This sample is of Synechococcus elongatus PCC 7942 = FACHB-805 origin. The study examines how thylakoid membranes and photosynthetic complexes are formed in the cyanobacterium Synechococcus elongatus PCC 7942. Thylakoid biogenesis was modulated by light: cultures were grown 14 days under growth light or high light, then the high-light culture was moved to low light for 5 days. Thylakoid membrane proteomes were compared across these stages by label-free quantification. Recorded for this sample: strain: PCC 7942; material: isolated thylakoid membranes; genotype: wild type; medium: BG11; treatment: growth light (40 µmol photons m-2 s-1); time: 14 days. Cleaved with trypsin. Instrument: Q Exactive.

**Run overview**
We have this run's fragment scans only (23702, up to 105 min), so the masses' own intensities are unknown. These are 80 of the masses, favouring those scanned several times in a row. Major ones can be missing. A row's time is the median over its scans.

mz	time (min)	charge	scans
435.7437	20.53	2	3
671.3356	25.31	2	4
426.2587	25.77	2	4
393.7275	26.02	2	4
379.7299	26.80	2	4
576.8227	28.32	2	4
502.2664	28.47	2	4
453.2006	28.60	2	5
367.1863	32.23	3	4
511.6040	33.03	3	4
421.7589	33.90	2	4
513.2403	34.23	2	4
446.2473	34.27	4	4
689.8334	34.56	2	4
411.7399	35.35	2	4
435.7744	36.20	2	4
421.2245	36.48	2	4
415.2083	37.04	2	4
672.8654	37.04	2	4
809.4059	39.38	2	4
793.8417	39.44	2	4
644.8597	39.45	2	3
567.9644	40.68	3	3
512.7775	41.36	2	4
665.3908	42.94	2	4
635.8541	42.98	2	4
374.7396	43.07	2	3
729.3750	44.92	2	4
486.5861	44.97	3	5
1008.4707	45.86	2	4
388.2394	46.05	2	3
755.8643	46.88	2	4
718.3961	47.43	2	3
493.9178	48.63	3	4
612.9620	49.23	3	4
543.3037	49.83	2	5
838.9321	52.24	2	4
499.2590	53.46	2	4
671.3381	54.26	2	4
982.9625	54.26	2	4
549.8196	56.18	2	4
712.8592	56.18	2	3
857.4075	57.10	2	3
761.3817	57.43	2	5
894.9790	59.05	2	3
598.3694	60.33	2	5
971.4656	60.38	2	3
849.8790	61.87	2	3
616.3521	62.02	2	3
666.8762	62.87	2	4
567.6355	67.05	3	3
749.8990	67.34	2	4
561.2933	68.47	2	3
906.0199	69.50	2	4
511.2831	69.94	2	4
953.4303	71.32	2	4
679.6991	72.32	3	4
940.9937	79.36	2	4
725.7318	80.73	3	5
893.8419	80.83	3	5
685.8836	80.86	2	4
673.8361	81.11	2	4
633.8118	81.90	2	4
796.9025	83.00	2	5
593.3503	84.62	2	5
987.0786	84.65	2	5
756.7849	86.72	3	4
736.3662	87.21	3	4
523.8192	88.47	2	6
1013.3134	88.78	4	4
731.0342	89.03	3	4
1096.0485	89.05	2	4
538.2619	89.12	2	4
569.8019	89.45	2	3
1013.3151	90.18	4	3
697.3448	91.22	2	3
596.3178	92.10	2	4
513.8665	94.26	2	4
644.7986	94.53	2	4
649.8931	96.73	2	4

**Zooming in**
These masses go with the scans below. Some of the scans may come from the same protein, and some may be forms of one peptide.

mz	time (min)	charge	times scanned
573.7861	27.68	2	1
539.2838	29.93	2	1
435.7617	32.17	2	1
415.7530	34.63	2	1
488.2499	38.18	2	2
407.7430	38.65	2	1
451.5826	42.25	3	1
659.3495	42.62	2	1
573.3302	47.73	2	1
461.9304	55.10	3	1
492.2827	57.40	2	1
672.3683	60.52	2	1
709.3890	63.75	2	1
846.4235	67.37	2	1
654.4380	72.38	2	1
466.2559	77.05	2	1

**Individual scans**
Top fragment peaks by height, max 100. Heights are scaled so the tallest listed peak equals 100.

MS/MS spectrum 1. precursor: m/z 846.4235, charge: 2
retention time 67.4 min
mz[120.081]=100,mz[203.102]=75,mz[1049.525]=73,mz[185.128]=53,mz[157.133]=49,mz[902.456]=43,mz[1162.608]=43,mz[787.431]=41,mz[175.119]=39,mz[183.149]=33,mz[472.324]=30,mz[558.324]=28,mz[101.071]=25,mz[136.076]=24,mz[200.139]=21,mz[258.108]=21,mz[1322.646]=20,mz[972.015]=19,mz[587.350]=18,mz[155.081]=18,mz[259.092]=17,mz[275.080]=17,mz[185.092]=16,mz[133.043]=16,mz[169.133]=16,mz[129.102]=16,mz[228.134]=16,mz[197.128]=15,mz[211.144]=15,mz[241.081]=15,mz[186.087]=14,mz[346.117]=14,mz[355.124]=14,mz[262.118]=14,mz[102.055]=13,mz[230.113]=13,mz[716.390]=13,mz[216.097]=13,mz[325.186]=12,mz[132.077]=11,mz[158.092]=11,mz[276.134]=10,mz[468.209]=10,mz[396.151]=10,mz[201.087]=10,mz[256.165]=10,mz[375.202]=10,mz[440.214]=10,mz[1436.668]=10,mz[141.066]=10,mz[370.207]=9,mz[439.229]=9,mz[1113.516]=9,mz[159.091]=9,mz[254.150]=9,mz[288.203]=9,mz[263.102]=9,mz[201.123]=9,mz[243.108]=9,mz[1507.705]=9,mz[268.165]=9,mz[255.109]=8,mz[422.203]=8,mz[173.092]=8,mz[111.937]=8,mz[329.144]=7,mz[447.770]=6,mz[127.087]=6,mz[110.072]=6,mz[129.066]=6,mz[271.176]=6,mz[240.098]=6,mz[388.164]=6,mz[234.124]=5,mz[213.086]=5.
Sequence: ALANC[Carbamidomethyl]LFDAEDALIR (secure)
Assigned peaks: 175.12 y1, 288.20 y2, 472.32 y4, 587.35 y5, 716.39 y6, 787.43 y7, 902.46 y8, 1049.53 y9, 1162.61 y10, 1322.65 y11, 1436.67 y12, 1507.71 y13, 185.13 b2, 256.17 b3, 370.21 b4, 158.09 y1-17, 271.18 y2-17, 157.13 a2, 173.09 int(AE-28), 186.09 int(AN), 201.09 int(AE), 263.10 int(FD), 275.08 int(NC[Carbamidomethyl]), 346.12 int(ANC[Carbamidomethyl]), 388.16 int(NC[Carbamidomethyl]L), 102.06 E immonium, 120.08 F immonium, 133.04 C(cam) immonium

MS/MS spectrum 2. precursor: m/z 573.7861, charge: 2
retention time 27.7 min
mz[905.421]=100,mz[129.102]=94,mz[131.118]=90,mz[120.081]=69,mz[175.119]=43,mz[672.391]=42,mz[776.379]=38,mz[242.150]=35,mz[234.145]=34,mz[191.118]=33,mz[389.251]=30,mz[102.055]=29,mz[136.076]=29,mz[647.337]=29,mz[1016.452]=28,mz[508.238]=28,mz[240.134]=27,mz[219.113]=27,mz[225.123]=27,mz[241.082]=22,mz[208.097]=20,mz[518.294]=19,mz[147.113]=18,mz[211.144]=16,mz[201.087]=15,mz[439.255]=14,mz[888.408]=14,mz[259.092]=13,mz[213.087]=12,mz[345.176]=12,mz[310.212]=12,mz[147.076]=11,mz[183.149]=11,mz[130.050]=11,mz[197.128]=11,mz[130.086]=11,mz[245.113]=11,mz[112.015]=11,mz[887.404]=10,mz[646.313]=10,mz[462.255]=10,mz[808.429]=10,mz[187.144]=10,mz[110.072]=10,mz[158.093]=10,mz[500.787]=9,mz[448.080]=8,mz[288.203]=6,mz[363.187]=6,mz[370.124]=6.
Sequence: LQEEEETLR (secure)
Assigned peaks: 175.12 y1, 288.20 y2, 389.25 y3, 518.29 y4, 647.34 y5, 776.38 y6, 905.42 y7, 242.15 b2, 158.09 y1-17, 887.40 y7-18, 1016.45 y8-17, 508.24 y8-18(2+), 225.12 b2-17, 102.06 E immonium

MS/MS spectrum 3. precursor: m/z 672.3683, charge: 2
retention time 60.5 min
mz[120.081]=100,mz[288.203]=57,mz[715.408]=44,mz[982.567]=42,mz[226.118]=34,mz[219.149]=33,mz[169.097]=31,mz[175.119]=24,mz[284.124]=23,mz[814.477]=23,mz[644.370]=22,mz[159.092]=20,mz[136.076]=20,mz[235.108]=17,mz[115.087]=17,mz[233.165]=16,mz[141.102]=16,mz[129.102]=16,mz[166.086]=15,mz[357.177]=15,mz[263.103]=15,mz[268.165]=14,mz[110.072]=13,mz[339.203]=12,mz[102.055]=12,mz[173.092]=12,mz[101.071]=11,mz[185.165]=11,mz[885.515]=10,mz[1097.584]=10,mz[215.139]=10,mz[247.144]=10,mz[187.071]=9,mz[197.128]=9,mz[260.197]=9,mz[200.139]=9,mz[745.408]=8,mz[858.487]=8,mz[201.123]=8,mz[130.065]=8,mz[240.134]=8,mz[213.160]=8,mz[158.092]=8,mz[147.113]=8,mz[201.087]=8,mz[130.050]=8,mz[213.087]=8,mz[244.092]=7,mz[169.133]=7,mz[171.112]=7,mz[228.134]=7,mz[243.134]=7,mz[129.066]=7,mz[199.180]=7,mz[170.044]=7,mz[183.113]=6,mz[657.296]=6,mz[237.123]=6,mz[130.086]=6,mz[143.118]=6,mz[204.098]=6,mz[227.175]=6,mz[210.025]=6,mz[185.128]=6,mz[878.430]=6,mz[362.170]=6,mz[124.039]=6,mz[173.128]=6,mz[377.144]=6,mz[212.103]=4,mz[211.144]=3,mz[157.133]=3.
Sequence: VFDPAVAGLADLR (secure)
Assigned peaks: 175.12 y1, 288.20 y2, 644.37 y6, 715.41 y7, 814.48 y8, 885.52 y9, 982.57 y10, 1097.58 y11, 247.14 b2, 362.17 b3, 158.09 y1-17, 219.15 a2, 228.13 int(VAG), 268.17 int(PAV), 284.12 int(DPA), 339.20 int(PAVA), 357.18 int(GLAD), 120.08 F immonium

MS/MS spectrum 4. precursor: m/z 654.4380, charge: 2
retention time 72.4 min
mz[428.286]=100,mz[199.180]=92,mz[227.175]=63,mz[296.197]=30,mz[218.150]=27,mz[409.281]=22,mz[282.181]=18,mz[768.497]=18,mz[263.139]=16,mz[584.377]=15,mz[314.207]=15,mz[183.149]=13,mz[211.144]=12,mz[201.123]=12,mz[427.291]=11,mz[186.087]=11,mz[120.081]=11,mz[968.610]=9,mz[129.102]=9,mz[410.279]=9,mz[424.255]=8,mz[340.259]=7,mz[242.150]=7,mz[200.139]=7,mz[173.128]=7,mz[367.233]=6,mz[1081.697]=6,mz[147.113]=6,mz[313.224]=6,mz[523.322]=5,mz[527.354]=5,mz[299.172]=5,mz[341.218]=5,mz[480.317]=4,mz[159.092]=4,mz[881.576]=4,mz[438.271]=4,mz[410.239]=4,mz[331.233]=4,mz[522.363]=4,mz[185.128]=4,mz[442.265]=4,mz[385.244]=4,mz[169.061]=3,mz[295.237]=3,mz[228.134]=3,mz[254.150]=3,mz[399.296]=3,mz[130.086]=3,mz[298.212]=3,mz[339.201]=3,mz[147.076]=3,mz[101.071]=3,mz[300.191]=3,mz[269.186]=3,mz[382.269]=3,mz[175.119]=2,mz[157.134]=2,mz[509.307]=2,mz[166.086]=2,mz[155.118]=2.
Sequence: LILSILAGVPLAK (secure)
Assigned peaks: 147.11 y1, 218.15 y2, 331.23 y3, 428.29 y4, 527.35 y5, 584.38 y6, 768.50 y8, 881.58 y9, 968.61 y10, 1081.70 y11, 227.18 b2, 340.26 b3, 427.29 b4, 129.10 y1-18, 130.09 y1-17, 200.14 y2-18, 201.12 y2-17, 313.22 y3-18, 314.21 y3-17, 410.28 y4-18, 409.28 b4-18, 522.36 b5-18, 199.18 a2, 399.30 a4, 157.13 int(LA-28), 183.15 int(PL-28), 185.13 int(LA), 211.14 int(PL), 228.13 int(AGV), 242.15 int(LAG), 254.15 int(GVP), 282.18 int(PLA), 298.21 int(ILA), 341.22 int(LAGV), 367.23 int(GVPL), 385.24 int(SILA)

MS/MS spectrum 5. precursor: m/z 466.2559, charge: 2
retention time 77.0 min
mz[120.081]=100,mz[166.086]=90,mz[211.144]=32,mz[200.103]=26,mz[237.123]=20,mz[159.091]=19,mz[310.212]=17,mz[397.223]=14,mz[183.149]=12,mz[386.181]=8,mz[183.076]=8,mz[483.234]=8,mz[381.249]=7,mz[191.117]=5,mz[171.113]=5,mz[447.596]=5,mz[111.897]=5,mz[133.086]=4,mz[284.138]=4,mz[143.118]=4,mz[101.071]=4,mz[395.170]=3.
Sequence: no peptide assigned

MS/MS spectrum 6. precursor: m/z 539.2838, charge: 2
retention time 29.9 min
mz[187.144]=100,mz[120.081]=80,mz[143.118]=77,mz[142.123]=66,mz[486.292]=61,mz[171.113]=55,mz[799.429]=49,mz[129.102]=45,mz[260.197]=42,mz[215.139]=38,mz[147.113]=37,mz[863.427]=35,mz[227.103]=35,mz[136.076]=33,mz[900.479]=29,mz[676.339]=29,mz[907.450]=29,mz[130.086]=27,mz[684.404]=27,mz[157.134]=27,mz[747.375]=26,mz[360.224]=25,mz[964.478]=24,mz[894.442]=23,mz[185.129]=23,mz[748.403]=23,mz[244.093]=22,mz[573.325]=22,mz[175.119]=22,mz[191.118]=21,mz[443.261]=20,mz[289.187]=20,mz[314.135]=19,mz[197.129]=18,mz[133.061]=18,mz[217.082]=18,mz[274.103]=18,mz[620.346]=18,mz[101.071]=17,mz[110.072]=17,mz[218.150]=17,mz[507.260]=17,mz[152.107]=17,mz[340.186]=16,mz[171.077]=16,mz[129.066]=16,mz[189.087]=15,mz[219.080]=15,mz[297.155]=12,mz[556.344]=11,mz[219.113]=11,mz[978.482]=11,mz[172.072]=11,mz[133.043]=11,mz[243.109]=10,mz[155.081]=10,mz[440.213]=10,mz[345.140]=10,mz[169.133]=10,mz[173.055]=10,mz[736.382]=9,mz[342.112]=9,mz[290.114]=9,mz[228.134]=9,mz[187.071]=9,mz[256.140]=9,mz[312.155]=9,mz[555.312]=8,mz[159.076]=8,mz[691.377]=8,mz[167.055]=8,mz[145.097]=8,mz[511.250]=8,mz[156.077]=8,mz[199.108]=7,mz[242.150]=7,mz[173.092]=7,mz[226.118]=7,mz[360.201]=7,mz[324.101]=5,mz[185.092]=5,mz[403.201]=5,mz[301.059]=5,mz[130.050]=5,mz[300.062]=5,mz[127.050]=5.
Sequence: ITDGALM[Oxidation]AAAK (secure)
Assigned peaks: 147.11 y1, 218.15 y2, 289.19 y3, 360.22 y4, 507.26 y5, 620.35 y6, 691.38 y7, 748.40 y8, 863.43 y9, 964.48 y10, 215.14 b2, 129.10 y1-18, 130.09 y1-17, 443.26 y5-64, 556.34 y6-64, 684.40 y8-64, 799.43 y9-64, 900.48 y10-64, 197.13 b2-18, 312.16 b3-18, 440.21 b5-18, 187.14 a2, 242.15 int(GAL), 244.09 int(DGA), 274.10 int(TDG), 290.11 int(M[Oxidation]AA), 345.14 int(TDGA), 403.20 int(ALM[Oxidation]A)

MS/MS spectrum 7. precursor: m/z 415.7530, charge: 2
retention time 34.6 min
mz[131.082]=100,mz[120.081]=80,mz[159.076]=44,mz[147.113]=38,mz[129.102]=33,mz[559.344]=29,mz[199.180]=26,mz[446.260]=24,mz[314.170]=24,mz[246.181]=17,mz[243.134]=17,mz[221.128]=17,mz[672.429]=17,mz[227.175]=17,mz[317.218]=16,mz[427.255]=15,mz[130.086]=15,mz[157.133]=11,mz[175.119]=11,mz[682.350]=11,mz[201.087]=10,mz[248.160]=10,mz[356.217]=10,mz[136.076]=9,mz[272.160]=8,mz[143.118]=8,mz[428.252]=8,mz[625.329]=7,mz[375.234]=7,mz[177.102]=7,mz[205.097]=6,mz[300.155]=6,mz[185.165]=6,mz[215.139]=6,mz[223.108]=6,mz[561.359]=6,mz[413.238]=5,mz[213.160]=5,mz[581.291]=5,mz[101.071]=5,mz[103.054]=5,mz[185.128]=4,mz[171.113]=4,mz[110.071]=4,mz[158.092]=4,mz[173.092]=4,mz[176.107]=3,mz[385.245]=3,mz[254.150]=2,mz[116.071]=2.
Sequence: SALIEAVK (secure)
Assigned peaks: 147.11 y1, 246.18 y2, 317.22 y3, 446.26 y4, 559.34 y5, 672.43 y6, 159.08 b2, 272.16 b3, 385.25 b4, 129.10 y1-18, 130.09 y1-17, 428.25 y4-18, 254.15 b3-18, 131.08 a2, 143.12 int(AV-28), 157.13 int(AL-28), 171.11 int(AV), 173.09 int(EA-28), 185.13 int(AL), 199.18 int(LI-28), 201.09 int(EA), 215.14 int(IE-28), 227.18 int(LI), 243.13 int(IE), 300.16 int(EAV), 314.17 int(IEA), 356.22 int(LIE), 413.24 int(IEAV), 427.26 int(ALIE)

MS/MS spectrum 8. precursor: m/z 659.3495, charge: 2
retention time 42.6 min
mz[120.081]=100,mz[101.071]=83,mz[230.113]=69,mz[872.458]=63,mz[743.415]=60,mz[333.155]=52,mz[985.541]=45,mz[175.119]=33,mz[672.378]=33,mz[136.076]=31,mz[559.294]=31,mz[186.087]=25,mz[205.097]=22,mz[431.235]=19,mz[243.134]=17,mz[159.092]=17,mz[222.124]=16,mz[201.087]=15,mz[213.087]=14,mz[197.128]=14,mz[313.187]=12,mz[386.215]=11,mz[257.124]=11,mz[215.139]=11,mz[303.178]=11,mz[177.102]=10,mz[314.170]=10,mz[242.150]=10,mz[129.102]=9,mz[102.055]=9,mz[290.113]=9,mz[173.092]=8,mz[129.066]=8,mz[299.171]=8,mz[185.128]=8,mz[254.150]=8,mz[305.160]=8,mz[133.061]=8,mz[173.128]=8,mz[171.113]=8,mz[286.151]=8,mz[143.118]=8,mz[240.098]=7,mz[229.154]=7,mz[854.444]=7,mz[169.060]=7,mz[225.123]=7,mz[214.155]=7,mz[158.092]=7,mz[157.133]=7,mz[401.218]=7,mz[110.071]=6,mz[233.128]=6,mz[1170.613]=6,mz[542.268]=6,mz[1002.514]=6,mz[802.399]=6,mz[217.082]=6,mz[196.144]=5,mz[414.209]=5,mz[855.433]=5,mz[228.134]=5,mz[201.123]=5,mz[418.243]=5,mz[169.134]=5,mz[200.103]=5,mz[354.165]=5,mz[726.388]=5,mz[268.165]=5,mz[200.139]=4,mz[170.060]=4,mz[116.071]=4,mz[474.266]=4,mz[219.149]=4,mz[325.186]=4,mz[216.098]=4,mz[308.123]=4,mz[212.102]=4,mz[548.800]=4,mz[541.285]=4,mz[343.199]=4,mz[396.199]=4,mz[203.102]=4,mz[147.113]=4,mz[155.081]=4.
Sequence: FGQLEALQQQR (secure)
Assigned peaks: 175.12 y1, 303.18 y2, 431.24 y3, 559.29 y4, 672.38 y5, 743.42 y6, 872.46 y7, 985.54 y8, 1170.61 y10, 205.10 b2, 333.16 b3, 158.09 y1-17, 286.15 y2-17, 414.21 y3-17, 541.29 y4-18, 542.27 y4-17, 726.39 y6-17, 854.44 y7-18, 855.43 y7-17, 177.10 a2, 305.16 a3, 157.13 int(AL-28), 173.09 int(EA-28), 185.13 int(AL), 186.09 int(GQ), 201.09 int(EA), 214.16 int(QL-28), 215.14 int(LE-28), 225.12 int(LE-18), 242.15 int(QL), 243.13 int(LE), 257.12 int(QQ), 299.17 int(GQL), 313.19 int(ALQ), 314.17 int(LEA), 101.07 Q immonium, 102.06 E immonium, 120.08 F immonium

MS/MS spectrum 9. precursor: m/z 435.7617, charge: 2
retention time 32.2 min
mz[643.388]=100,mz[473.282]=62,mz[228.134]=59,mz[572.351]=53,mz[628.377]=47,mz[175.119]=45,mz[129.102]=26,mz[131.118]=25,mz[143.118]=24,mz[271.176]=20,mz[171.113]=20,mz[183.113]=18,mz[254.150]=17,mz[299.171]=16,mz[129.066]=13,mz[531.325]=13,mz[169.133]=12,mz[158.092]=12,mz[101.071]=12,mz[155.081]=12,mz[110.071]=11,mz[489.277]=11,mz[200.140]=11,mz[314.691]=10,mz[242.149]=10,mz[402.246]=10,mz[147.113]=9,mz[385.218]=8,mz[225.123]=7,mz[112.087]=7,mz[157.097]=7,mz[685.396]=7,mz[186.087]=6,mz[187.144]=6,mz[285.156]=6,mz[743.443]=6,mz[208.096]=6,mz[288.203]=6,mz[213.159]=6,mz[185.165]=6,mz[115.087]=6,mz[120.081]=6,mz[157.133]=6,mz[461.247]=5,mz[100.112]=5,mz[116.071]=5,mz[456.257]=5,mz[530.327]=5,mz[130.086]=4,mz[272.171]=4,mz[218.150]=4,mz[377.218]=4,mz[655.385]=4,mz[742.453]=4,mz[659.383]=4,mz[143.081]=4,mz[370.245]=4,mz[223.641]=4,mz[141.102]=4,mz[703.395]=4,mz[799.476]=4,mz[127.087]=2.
Sequence: AGVAVANLR (secure)
Assigned peaks: 175.12 y1, 288.20 y2, 402.25 y3, 473.28 y4, 572.35 y5, 643.39 y6, 742.45 y7, 799.48 y8, 129.07 b2, 228.13 b3, 299.17 b4, 158.09 y1-17, 271.18 y2-17, 385.22 y3-17, 456.26 y4-17, 101.07 a2, 200.14 a3, 129.10 int(GV-28), 143.12 int(VA-28), 157.10 int(GV), 171.11 int(VA), 186.09 int(AN), 242.15 int(AVA), 285.16 int(VAN), 112.09 R-17 immonium

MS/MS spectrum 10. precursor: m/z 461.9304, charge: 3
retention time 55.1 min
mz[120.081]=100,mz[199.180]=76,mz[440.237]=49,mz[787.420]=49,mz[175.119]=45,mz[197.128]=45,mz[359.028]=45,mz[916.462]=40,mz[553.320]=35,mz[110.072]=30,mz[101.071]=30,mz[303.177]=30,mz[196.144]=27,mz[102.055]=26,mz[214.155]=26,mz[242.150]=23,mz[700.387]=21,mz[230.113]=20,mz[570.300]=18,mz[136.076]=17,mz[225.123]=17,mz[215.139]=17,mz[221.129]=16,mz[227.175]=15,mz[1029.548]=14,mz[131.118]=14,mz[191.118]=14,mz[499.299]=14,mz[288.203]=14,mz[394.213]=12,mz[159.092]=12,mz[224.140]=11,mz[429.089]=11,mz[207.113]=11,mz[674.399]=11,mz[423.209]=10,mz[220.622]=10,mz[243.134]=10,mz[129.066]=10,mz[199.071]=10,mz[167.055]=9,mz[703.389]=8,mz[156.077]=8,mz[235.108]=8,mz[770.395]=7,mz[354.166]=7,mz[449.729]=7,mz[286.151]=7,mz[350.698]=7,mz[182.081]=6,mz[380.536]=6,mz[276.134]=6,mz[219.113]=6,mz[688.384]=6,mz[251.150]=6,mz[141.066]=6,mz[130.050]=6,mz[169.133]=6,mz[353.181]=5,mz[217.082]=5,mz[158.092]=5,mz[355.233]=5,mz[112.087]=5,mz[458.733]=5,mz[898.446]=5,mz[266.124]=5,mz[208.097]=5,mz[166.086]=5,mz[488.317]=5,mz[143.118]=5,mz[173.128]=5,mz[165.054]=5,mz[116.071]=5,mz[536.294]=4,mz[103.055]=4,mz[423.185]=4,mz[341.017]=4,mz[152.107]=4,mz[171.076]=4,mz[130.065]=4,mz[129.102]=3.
Sequence: LLQLESFLHQR (secure)
Assigned peaks: 175.12 y1, 303.18 y2, 440.24 y3, 220.62 y3(2+), 553.32 y4, 700.39 y5, 350.70 y5(2+), 787.42 y6, 394.21 y6(2+), 916.46 y7, 458.73 y7(2+), 1029.55 y8, 227.18 b2, 355.23 b3, 158.09 y1-17, 286.15 y2-17, 423.21 y3-17, 536.29 y4-17, 770.40 y6-17, 898.45 y7-18, 449.73 y7-18(2+), 570.30 y9-18(2+), 199.18 a2, 199.07 int(ES-18), 207.11 int(SF-28), 214.16 int(LQ-28), 215.14 int(LE-28), 217.08 int(ES), 225.12 int(LE-18), 235.11 int(SF), 242.15 int(LQ), 243.13 int(LE), 251.15 int(LH), 266.12 int(HQ), 101.07 Q immonium, 102.06 E immonium, 110.07 H immonium, 112.09 R-17 immonium, 120.08 F immonium

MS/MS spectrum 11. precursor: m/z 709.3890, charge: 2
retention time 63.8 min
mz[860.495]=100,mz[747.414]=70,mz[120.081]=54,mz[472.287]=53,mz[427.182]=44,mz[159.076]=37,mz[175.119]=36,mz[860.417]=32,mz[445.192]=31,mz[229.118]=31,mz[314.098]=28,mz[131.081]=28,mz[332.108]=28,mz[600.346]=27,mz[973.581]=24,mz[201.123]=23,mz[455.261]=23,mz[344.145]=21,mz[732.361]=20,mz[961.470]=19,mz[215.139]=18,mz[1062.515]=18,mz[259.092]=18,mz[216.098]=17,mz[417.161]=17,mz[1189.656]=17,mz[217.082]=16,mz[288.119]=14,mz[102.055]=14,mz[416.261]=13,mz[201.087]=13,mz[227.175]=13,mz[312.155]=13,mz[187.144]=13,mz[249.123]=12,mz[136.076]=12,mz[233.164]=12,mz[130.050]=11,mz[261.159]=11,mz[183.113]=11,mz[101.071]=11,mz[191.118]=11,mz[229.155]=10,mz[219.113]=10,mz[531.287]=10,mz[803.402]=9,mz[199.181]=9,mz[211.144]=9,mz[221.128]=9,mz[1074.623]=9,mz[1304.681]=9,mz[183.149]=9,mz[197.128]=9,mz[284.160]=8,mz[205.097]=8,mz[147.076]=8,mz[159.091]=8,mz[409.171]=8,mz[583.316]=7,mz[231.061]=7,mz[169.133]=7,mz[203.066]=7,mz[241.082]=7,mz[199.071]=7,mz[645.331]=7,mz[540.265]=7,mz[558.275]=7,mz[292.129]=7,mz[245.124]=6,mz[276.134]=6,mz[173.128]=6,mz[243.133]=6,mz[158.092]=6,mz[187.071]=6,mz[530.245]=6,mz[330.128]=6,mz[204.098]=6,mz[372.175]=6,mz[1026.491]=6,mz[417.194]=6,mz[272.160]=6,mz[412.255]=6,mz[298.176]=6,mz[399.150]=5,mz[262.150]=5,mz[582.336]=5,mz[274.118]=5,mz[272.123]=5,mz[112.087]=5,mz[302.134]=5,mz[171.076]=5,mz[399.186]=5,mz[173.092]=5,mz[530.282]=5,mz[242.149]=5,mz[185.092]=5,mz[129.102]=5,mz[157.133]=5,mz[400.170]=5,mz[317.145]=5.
Sequence: IDDTILFQPLSR (secure)
Assigned peaks: 175.12 y1, 262.15 y2, 472.29 y4, 600.35 y5, 747.41 y6, 860.50 y7, 973.58 y8, 1074.62 y9, 1189.66 y10, 1304.68 y11, 229.12 b2, 344.15 b3, 445.19 b4, 558.28 b5, 158.09 y1-17, 245.12 y2-17, 455.26 y4-17, 582.34 y5-18, 583.32 y5-17, 427.18 b4-18, 540.27 b5-18, 201.12 a2, 417.19 a4, 530.28 a5, 183.15 int(PL-28), 187.14 int(TI-28), 197.13 int(TI-18), 199.07 int(DT-18), 199.18 int(IL-28), 203.07 int(DD-28), 211.14 int(PL), 215.14 int(TI), 217.08 int(DT), 227.18 int(IL), 231.06 int(DD), 233.16 int(LF-28), 261.16 int(LF), 276.13 int(FQ), 298.18 int(PLS), 314.10 int(DDT-18), 332.11 int(DDT), 101.07 Q immonium, 112.09 R-17 immonium, 120.08 F immonium

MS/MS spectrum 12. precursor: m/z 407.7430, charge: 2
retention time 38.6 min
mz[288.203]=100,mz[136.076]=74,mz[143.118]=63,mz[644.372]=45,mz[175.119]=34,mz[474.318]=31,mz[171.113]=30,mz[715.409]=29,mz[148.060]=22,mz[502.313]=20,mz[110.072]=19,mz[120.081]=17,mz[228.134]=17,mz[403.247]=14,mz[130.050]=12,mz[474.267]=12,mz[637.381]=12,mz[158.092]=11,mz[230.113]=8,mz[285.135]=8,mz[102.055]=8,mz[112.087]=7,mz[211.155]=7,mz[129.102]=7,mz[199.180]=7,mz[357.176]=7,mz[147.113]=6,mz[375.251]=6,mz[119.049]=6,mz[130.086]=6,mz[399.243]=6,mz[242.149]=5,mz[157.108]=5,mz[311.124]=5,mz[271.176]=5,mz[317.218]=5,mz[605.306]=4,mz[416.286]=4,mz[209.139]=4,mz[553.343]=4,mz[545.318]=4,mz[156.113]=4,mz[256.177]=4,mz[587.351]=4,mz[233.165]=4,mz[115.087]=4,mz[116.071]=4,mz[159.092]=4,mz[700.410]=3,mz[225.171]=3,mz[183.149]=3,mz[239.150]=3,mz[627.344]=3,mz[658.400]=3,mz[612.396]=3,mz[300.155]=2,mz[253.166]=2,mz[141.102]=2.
Compared with scan 3, this peptide measures about 529.25 Da lighter. Recurring here: scan 3's y1, y2, y6 and y7.
Sequence: VAGLADLR (secure)
Assigned peaks: 175.12 y1, 288.20 y2, 474.27 y4, 587.35 y5, 644.37 y6, 715.41 y7, 171.11 b2, 228.13 b3, 157.11 y1-18, 158.09 y1-17, 271.18 y2-17, 627.34 y6-17, 143.12 a2, 242.15 int(AGL), 300.16 int(LAD), 357.18 int(GLAD), 112.09 R-17 immonium

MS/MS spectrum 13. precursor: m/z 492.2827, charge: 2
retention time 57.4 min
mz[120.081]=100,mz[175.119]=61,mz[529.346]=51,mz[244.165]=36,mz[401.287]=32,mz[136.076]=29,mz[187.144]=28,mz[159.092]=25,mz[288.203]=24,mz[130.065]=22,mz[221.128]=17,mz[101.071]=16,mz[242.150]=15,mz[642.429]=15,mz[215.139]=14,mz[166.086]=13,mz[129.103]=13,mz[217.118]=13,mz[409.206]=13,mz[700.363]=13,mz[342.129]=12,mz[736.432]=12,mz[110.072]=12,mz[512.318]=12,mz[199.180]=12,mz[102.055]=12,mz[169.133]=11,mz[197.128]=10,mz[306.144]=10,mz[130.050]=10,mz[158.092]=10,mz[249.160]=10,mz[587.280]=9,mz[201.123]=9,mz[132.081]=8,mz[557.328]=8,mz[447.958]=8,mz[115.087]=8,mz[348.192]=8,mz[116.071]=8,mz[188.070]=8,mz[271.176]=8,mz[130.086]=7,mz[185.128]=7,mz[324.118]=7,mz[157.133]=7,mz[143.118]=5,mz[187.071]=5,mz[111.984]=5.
Sequence: no confident match

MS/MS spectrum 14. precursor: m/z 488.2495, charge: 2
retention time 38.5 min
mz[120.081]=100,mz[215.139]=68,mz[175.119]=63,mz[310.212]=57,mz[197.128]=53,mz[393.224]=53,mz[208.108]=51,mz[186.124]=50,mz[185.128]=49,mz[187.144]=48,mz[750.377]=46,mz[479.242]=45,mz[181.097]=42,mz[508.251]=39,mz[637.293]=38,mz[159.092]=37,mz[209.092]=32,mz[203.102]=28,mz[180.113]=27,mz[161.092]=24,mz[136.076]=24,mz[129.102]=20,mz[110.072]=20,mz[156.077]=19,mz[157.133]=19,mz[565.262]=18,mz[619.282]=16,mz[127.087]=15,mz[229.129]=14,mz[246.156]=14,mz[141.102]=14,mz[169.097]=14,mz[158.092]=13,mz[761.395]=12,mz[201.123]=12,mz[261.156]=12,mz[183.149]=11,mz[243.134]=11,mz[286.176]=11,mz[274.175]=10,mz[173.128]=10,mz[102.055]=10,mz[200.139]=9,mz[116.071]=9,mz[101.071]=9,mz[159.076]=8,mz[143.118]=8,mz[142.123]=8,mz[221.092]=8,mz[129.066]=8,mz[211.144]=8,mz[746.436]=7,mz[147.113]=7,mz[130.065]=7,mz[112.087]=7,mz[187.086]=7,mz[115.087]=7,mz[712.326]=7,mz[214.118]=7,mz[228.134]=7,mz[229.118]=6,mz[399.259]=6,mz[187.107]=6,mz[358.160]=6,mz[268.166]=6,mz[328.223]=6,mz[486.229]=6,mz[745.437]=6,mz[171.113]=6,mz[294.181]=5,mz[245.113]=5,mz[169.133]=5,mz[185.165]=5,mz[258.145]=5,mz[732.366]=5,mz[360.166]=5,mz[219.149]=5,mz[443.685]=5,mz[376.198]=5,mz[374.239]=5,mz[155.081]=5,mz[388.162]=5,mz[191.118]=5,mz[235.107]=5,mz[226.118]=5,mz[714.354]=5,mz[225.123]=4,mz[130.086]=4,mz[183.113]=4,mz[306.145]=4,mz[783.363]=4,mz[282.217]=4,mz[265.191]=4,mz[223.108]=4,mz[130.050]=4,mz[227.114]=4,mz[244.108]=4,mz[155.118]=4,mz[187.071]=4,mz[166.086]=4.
Sequence: QPLEDFAR (secure)
Assigned peaks: 175.12 y1, 246.16 y2, 393.22 y3, 508.25 y4, 637.29 y5, 750.38 y6, 226.12 b2, 158.09 y1-17, 229.13 y2-17, 376.20 y3-17, 619.28 y5-18, 732.37 y6-18, 208.11 b2-18, 209.09 b2-17, 565.26 b5-18, 712.33 b6-18, 783.36 b7-18, 101.07 a1, 479.24 prec-18(2+), 358.16 int(LED), 102.06 E immonium, 112.09 R-17 immonium, 120.08 F immonium

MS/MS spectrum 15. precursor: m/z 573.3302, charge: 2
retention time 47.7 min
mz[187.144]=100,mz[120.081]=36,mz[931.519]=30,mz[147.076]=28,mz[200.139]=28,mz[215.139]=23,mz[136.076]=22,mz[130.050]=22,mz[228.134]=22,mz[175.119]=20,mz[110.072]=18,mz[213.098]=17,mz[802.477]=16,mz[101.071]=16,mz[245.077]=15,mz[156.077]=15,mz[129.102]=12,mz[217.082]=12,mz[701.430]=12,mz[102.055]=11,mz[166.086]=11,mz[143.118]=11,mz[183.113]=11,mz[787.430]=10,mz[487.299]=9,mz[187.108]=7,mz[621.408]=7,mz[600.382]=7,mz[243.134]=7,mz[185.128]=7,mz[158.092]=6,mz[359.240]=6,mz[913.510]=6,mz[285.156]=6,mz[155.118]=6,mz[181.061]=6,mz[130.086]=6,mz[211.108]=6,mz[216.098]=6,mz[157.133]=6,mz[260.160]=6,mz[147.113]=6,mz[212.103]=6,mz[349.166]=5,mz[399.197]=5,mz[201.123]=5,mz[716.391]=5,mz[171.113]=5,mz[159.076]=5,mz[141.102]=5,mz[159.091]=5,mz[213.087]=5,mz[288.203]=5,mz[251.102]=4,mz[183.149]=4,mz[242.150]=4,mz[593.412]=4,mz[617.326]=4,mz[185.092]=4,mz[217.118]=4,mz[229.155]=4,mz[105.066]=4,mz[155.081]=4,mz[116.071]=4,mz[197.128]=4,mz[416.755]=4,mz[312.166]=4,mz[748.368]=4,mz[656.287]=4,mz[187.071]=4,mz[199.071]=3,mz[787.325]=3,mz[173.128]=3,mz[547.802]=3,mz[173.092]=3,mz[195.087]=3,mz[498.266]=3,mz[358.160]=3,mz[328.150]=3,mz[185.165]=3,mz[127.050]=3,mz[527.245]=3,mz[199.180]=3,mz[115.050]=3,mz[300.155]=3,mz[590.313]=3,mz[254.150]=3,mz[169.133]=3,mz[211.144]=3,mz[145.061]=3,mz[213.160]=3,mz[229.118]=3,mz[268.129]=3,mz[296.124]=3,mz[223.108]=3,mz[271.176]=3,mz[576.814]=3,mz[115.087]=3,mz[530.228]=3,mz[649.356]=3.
Sequence: TLETTIQALR (secure)
Assigned peaks: 175.12 y1, 288.20 y2, 359.24 y3, 487.30 y4, 600.38 y5, 701.43 y6, 802.48 y7, 931.52 y8, 215.14 b2, 158.09 y1-17, 271.18 y2-17, 913.51 y8-18, 197.13 b2-18, 187.14 a2, 101.07 Q immonium, 102.06 E immonium

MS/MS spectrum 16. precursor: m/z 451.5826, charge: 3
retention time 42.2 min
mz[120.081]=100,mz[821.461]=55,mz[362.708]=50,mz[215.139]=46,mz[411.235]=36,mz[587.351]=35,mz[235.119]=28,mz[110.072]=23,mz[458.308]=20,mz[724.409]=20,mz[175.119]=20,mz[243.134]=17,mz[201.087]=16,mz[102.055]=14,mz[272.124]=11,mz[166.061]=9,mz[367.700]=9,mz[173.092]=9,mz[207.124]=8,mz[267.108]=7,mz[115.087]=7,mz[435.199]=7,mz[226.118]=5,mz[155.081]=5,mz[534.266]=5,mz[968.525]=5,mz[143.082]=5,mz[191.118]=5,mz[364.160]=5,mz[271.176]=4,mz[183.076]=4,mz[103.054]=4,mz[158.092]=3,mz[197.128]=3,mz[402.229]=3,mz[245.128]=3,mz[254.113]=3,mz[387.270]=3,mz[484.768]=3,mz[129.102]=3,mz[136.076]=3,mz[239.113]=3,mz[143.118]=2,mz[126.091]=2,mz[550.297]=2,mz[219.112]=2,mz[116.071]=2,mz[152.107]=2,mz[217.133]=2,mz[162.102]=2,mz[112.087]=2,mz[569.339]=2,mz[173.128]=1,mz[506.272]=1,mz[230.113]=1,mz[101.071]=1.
Sequence: LEAAFPHEAVIR (secure)
Assigned peaks: 175.12 y1, 387.27 y3, 458.31 y4, 587.35 y5, 724.41 y6, 362.71 y6(2+), 821.46 y7, 411.24 y7(2+), 968.53 y8, 484.77 y8(2+), 243.13 b2, 158.09 y1-17, 271.18 y2-17, 569.34 y5-18, 402.23 y7-18(2+), 215.14 a2, 115.09 int(AA-28), 143.08 int(AA), 173.09 int(EA-28), 183.08 int(EA-18), 191.12 int(AF-28), 201.09 int(EA), 207.12 int(PH-28), 217.13 int(FP-28), 219.11 int(AF), 235.12 int(PH), 239.11 int(HE-28), 245.13 int(FP), 254.11 int(EAA-18), 267.11 int(HE), 272.12 int(EAA), 364.16 int(PHE), 435.20 int(PHEA), 534.27 int(PHEAV), 102.06 E immonium, 110.07 H immonium, 112.09 R-17 immonium, 120.08 F immonium

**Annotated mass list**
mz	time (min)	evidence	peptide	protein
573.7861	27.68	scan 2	LQEEEETLR	clpB2
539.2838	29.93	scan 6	ITDGALM[Oxidation]AAAK	clpB2
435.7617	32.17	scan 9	AGVAVANLR	clpB2
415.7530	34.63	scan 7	SALIEAVK	proC
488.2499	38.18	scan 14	QPLEDFAR	clpB2
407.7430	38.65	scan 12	VAGLADLR	proC
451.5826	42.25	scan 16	LEAAFPHEAVIR	proC
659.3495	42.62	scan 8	FGQLEALQQQR	clpB2
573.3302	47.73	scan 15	TLETTIQALR	clpB2
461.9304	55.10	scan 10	LLQLESFLHQR	clpB2
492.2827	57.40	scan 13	no label	-
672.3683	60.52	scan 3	VFDPAVAGLADLR	proC
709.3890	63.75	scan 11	IDDTILFQPLSR	clpB2
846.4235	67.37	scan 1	ALANC[Carbamidomethyl]LFDAEDALIR	clpB2
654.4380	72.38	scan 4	LILSILAGVPLAK	proC
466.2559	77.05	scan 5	no label	-

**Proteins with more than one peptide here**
- Scans 1, 2, 6, 8, 9, 10, 11, 14 and 15: 9 peptides of Chaperone protein ClpB 2 (clpB2, O34209). These scans cover residues 56-72, 137-146, 371-381, 483-491, 511-521, 571-581, 629-643 and 770-781 of its 895 residues.
- Scans 3, 4, 7, 12 and 16: 5 peptides of Pyrroline-5-carboxylate reductase (proC, Q31LI1). These scans cover residues 74-86, 90-114 and 247-254 of its 264 residues.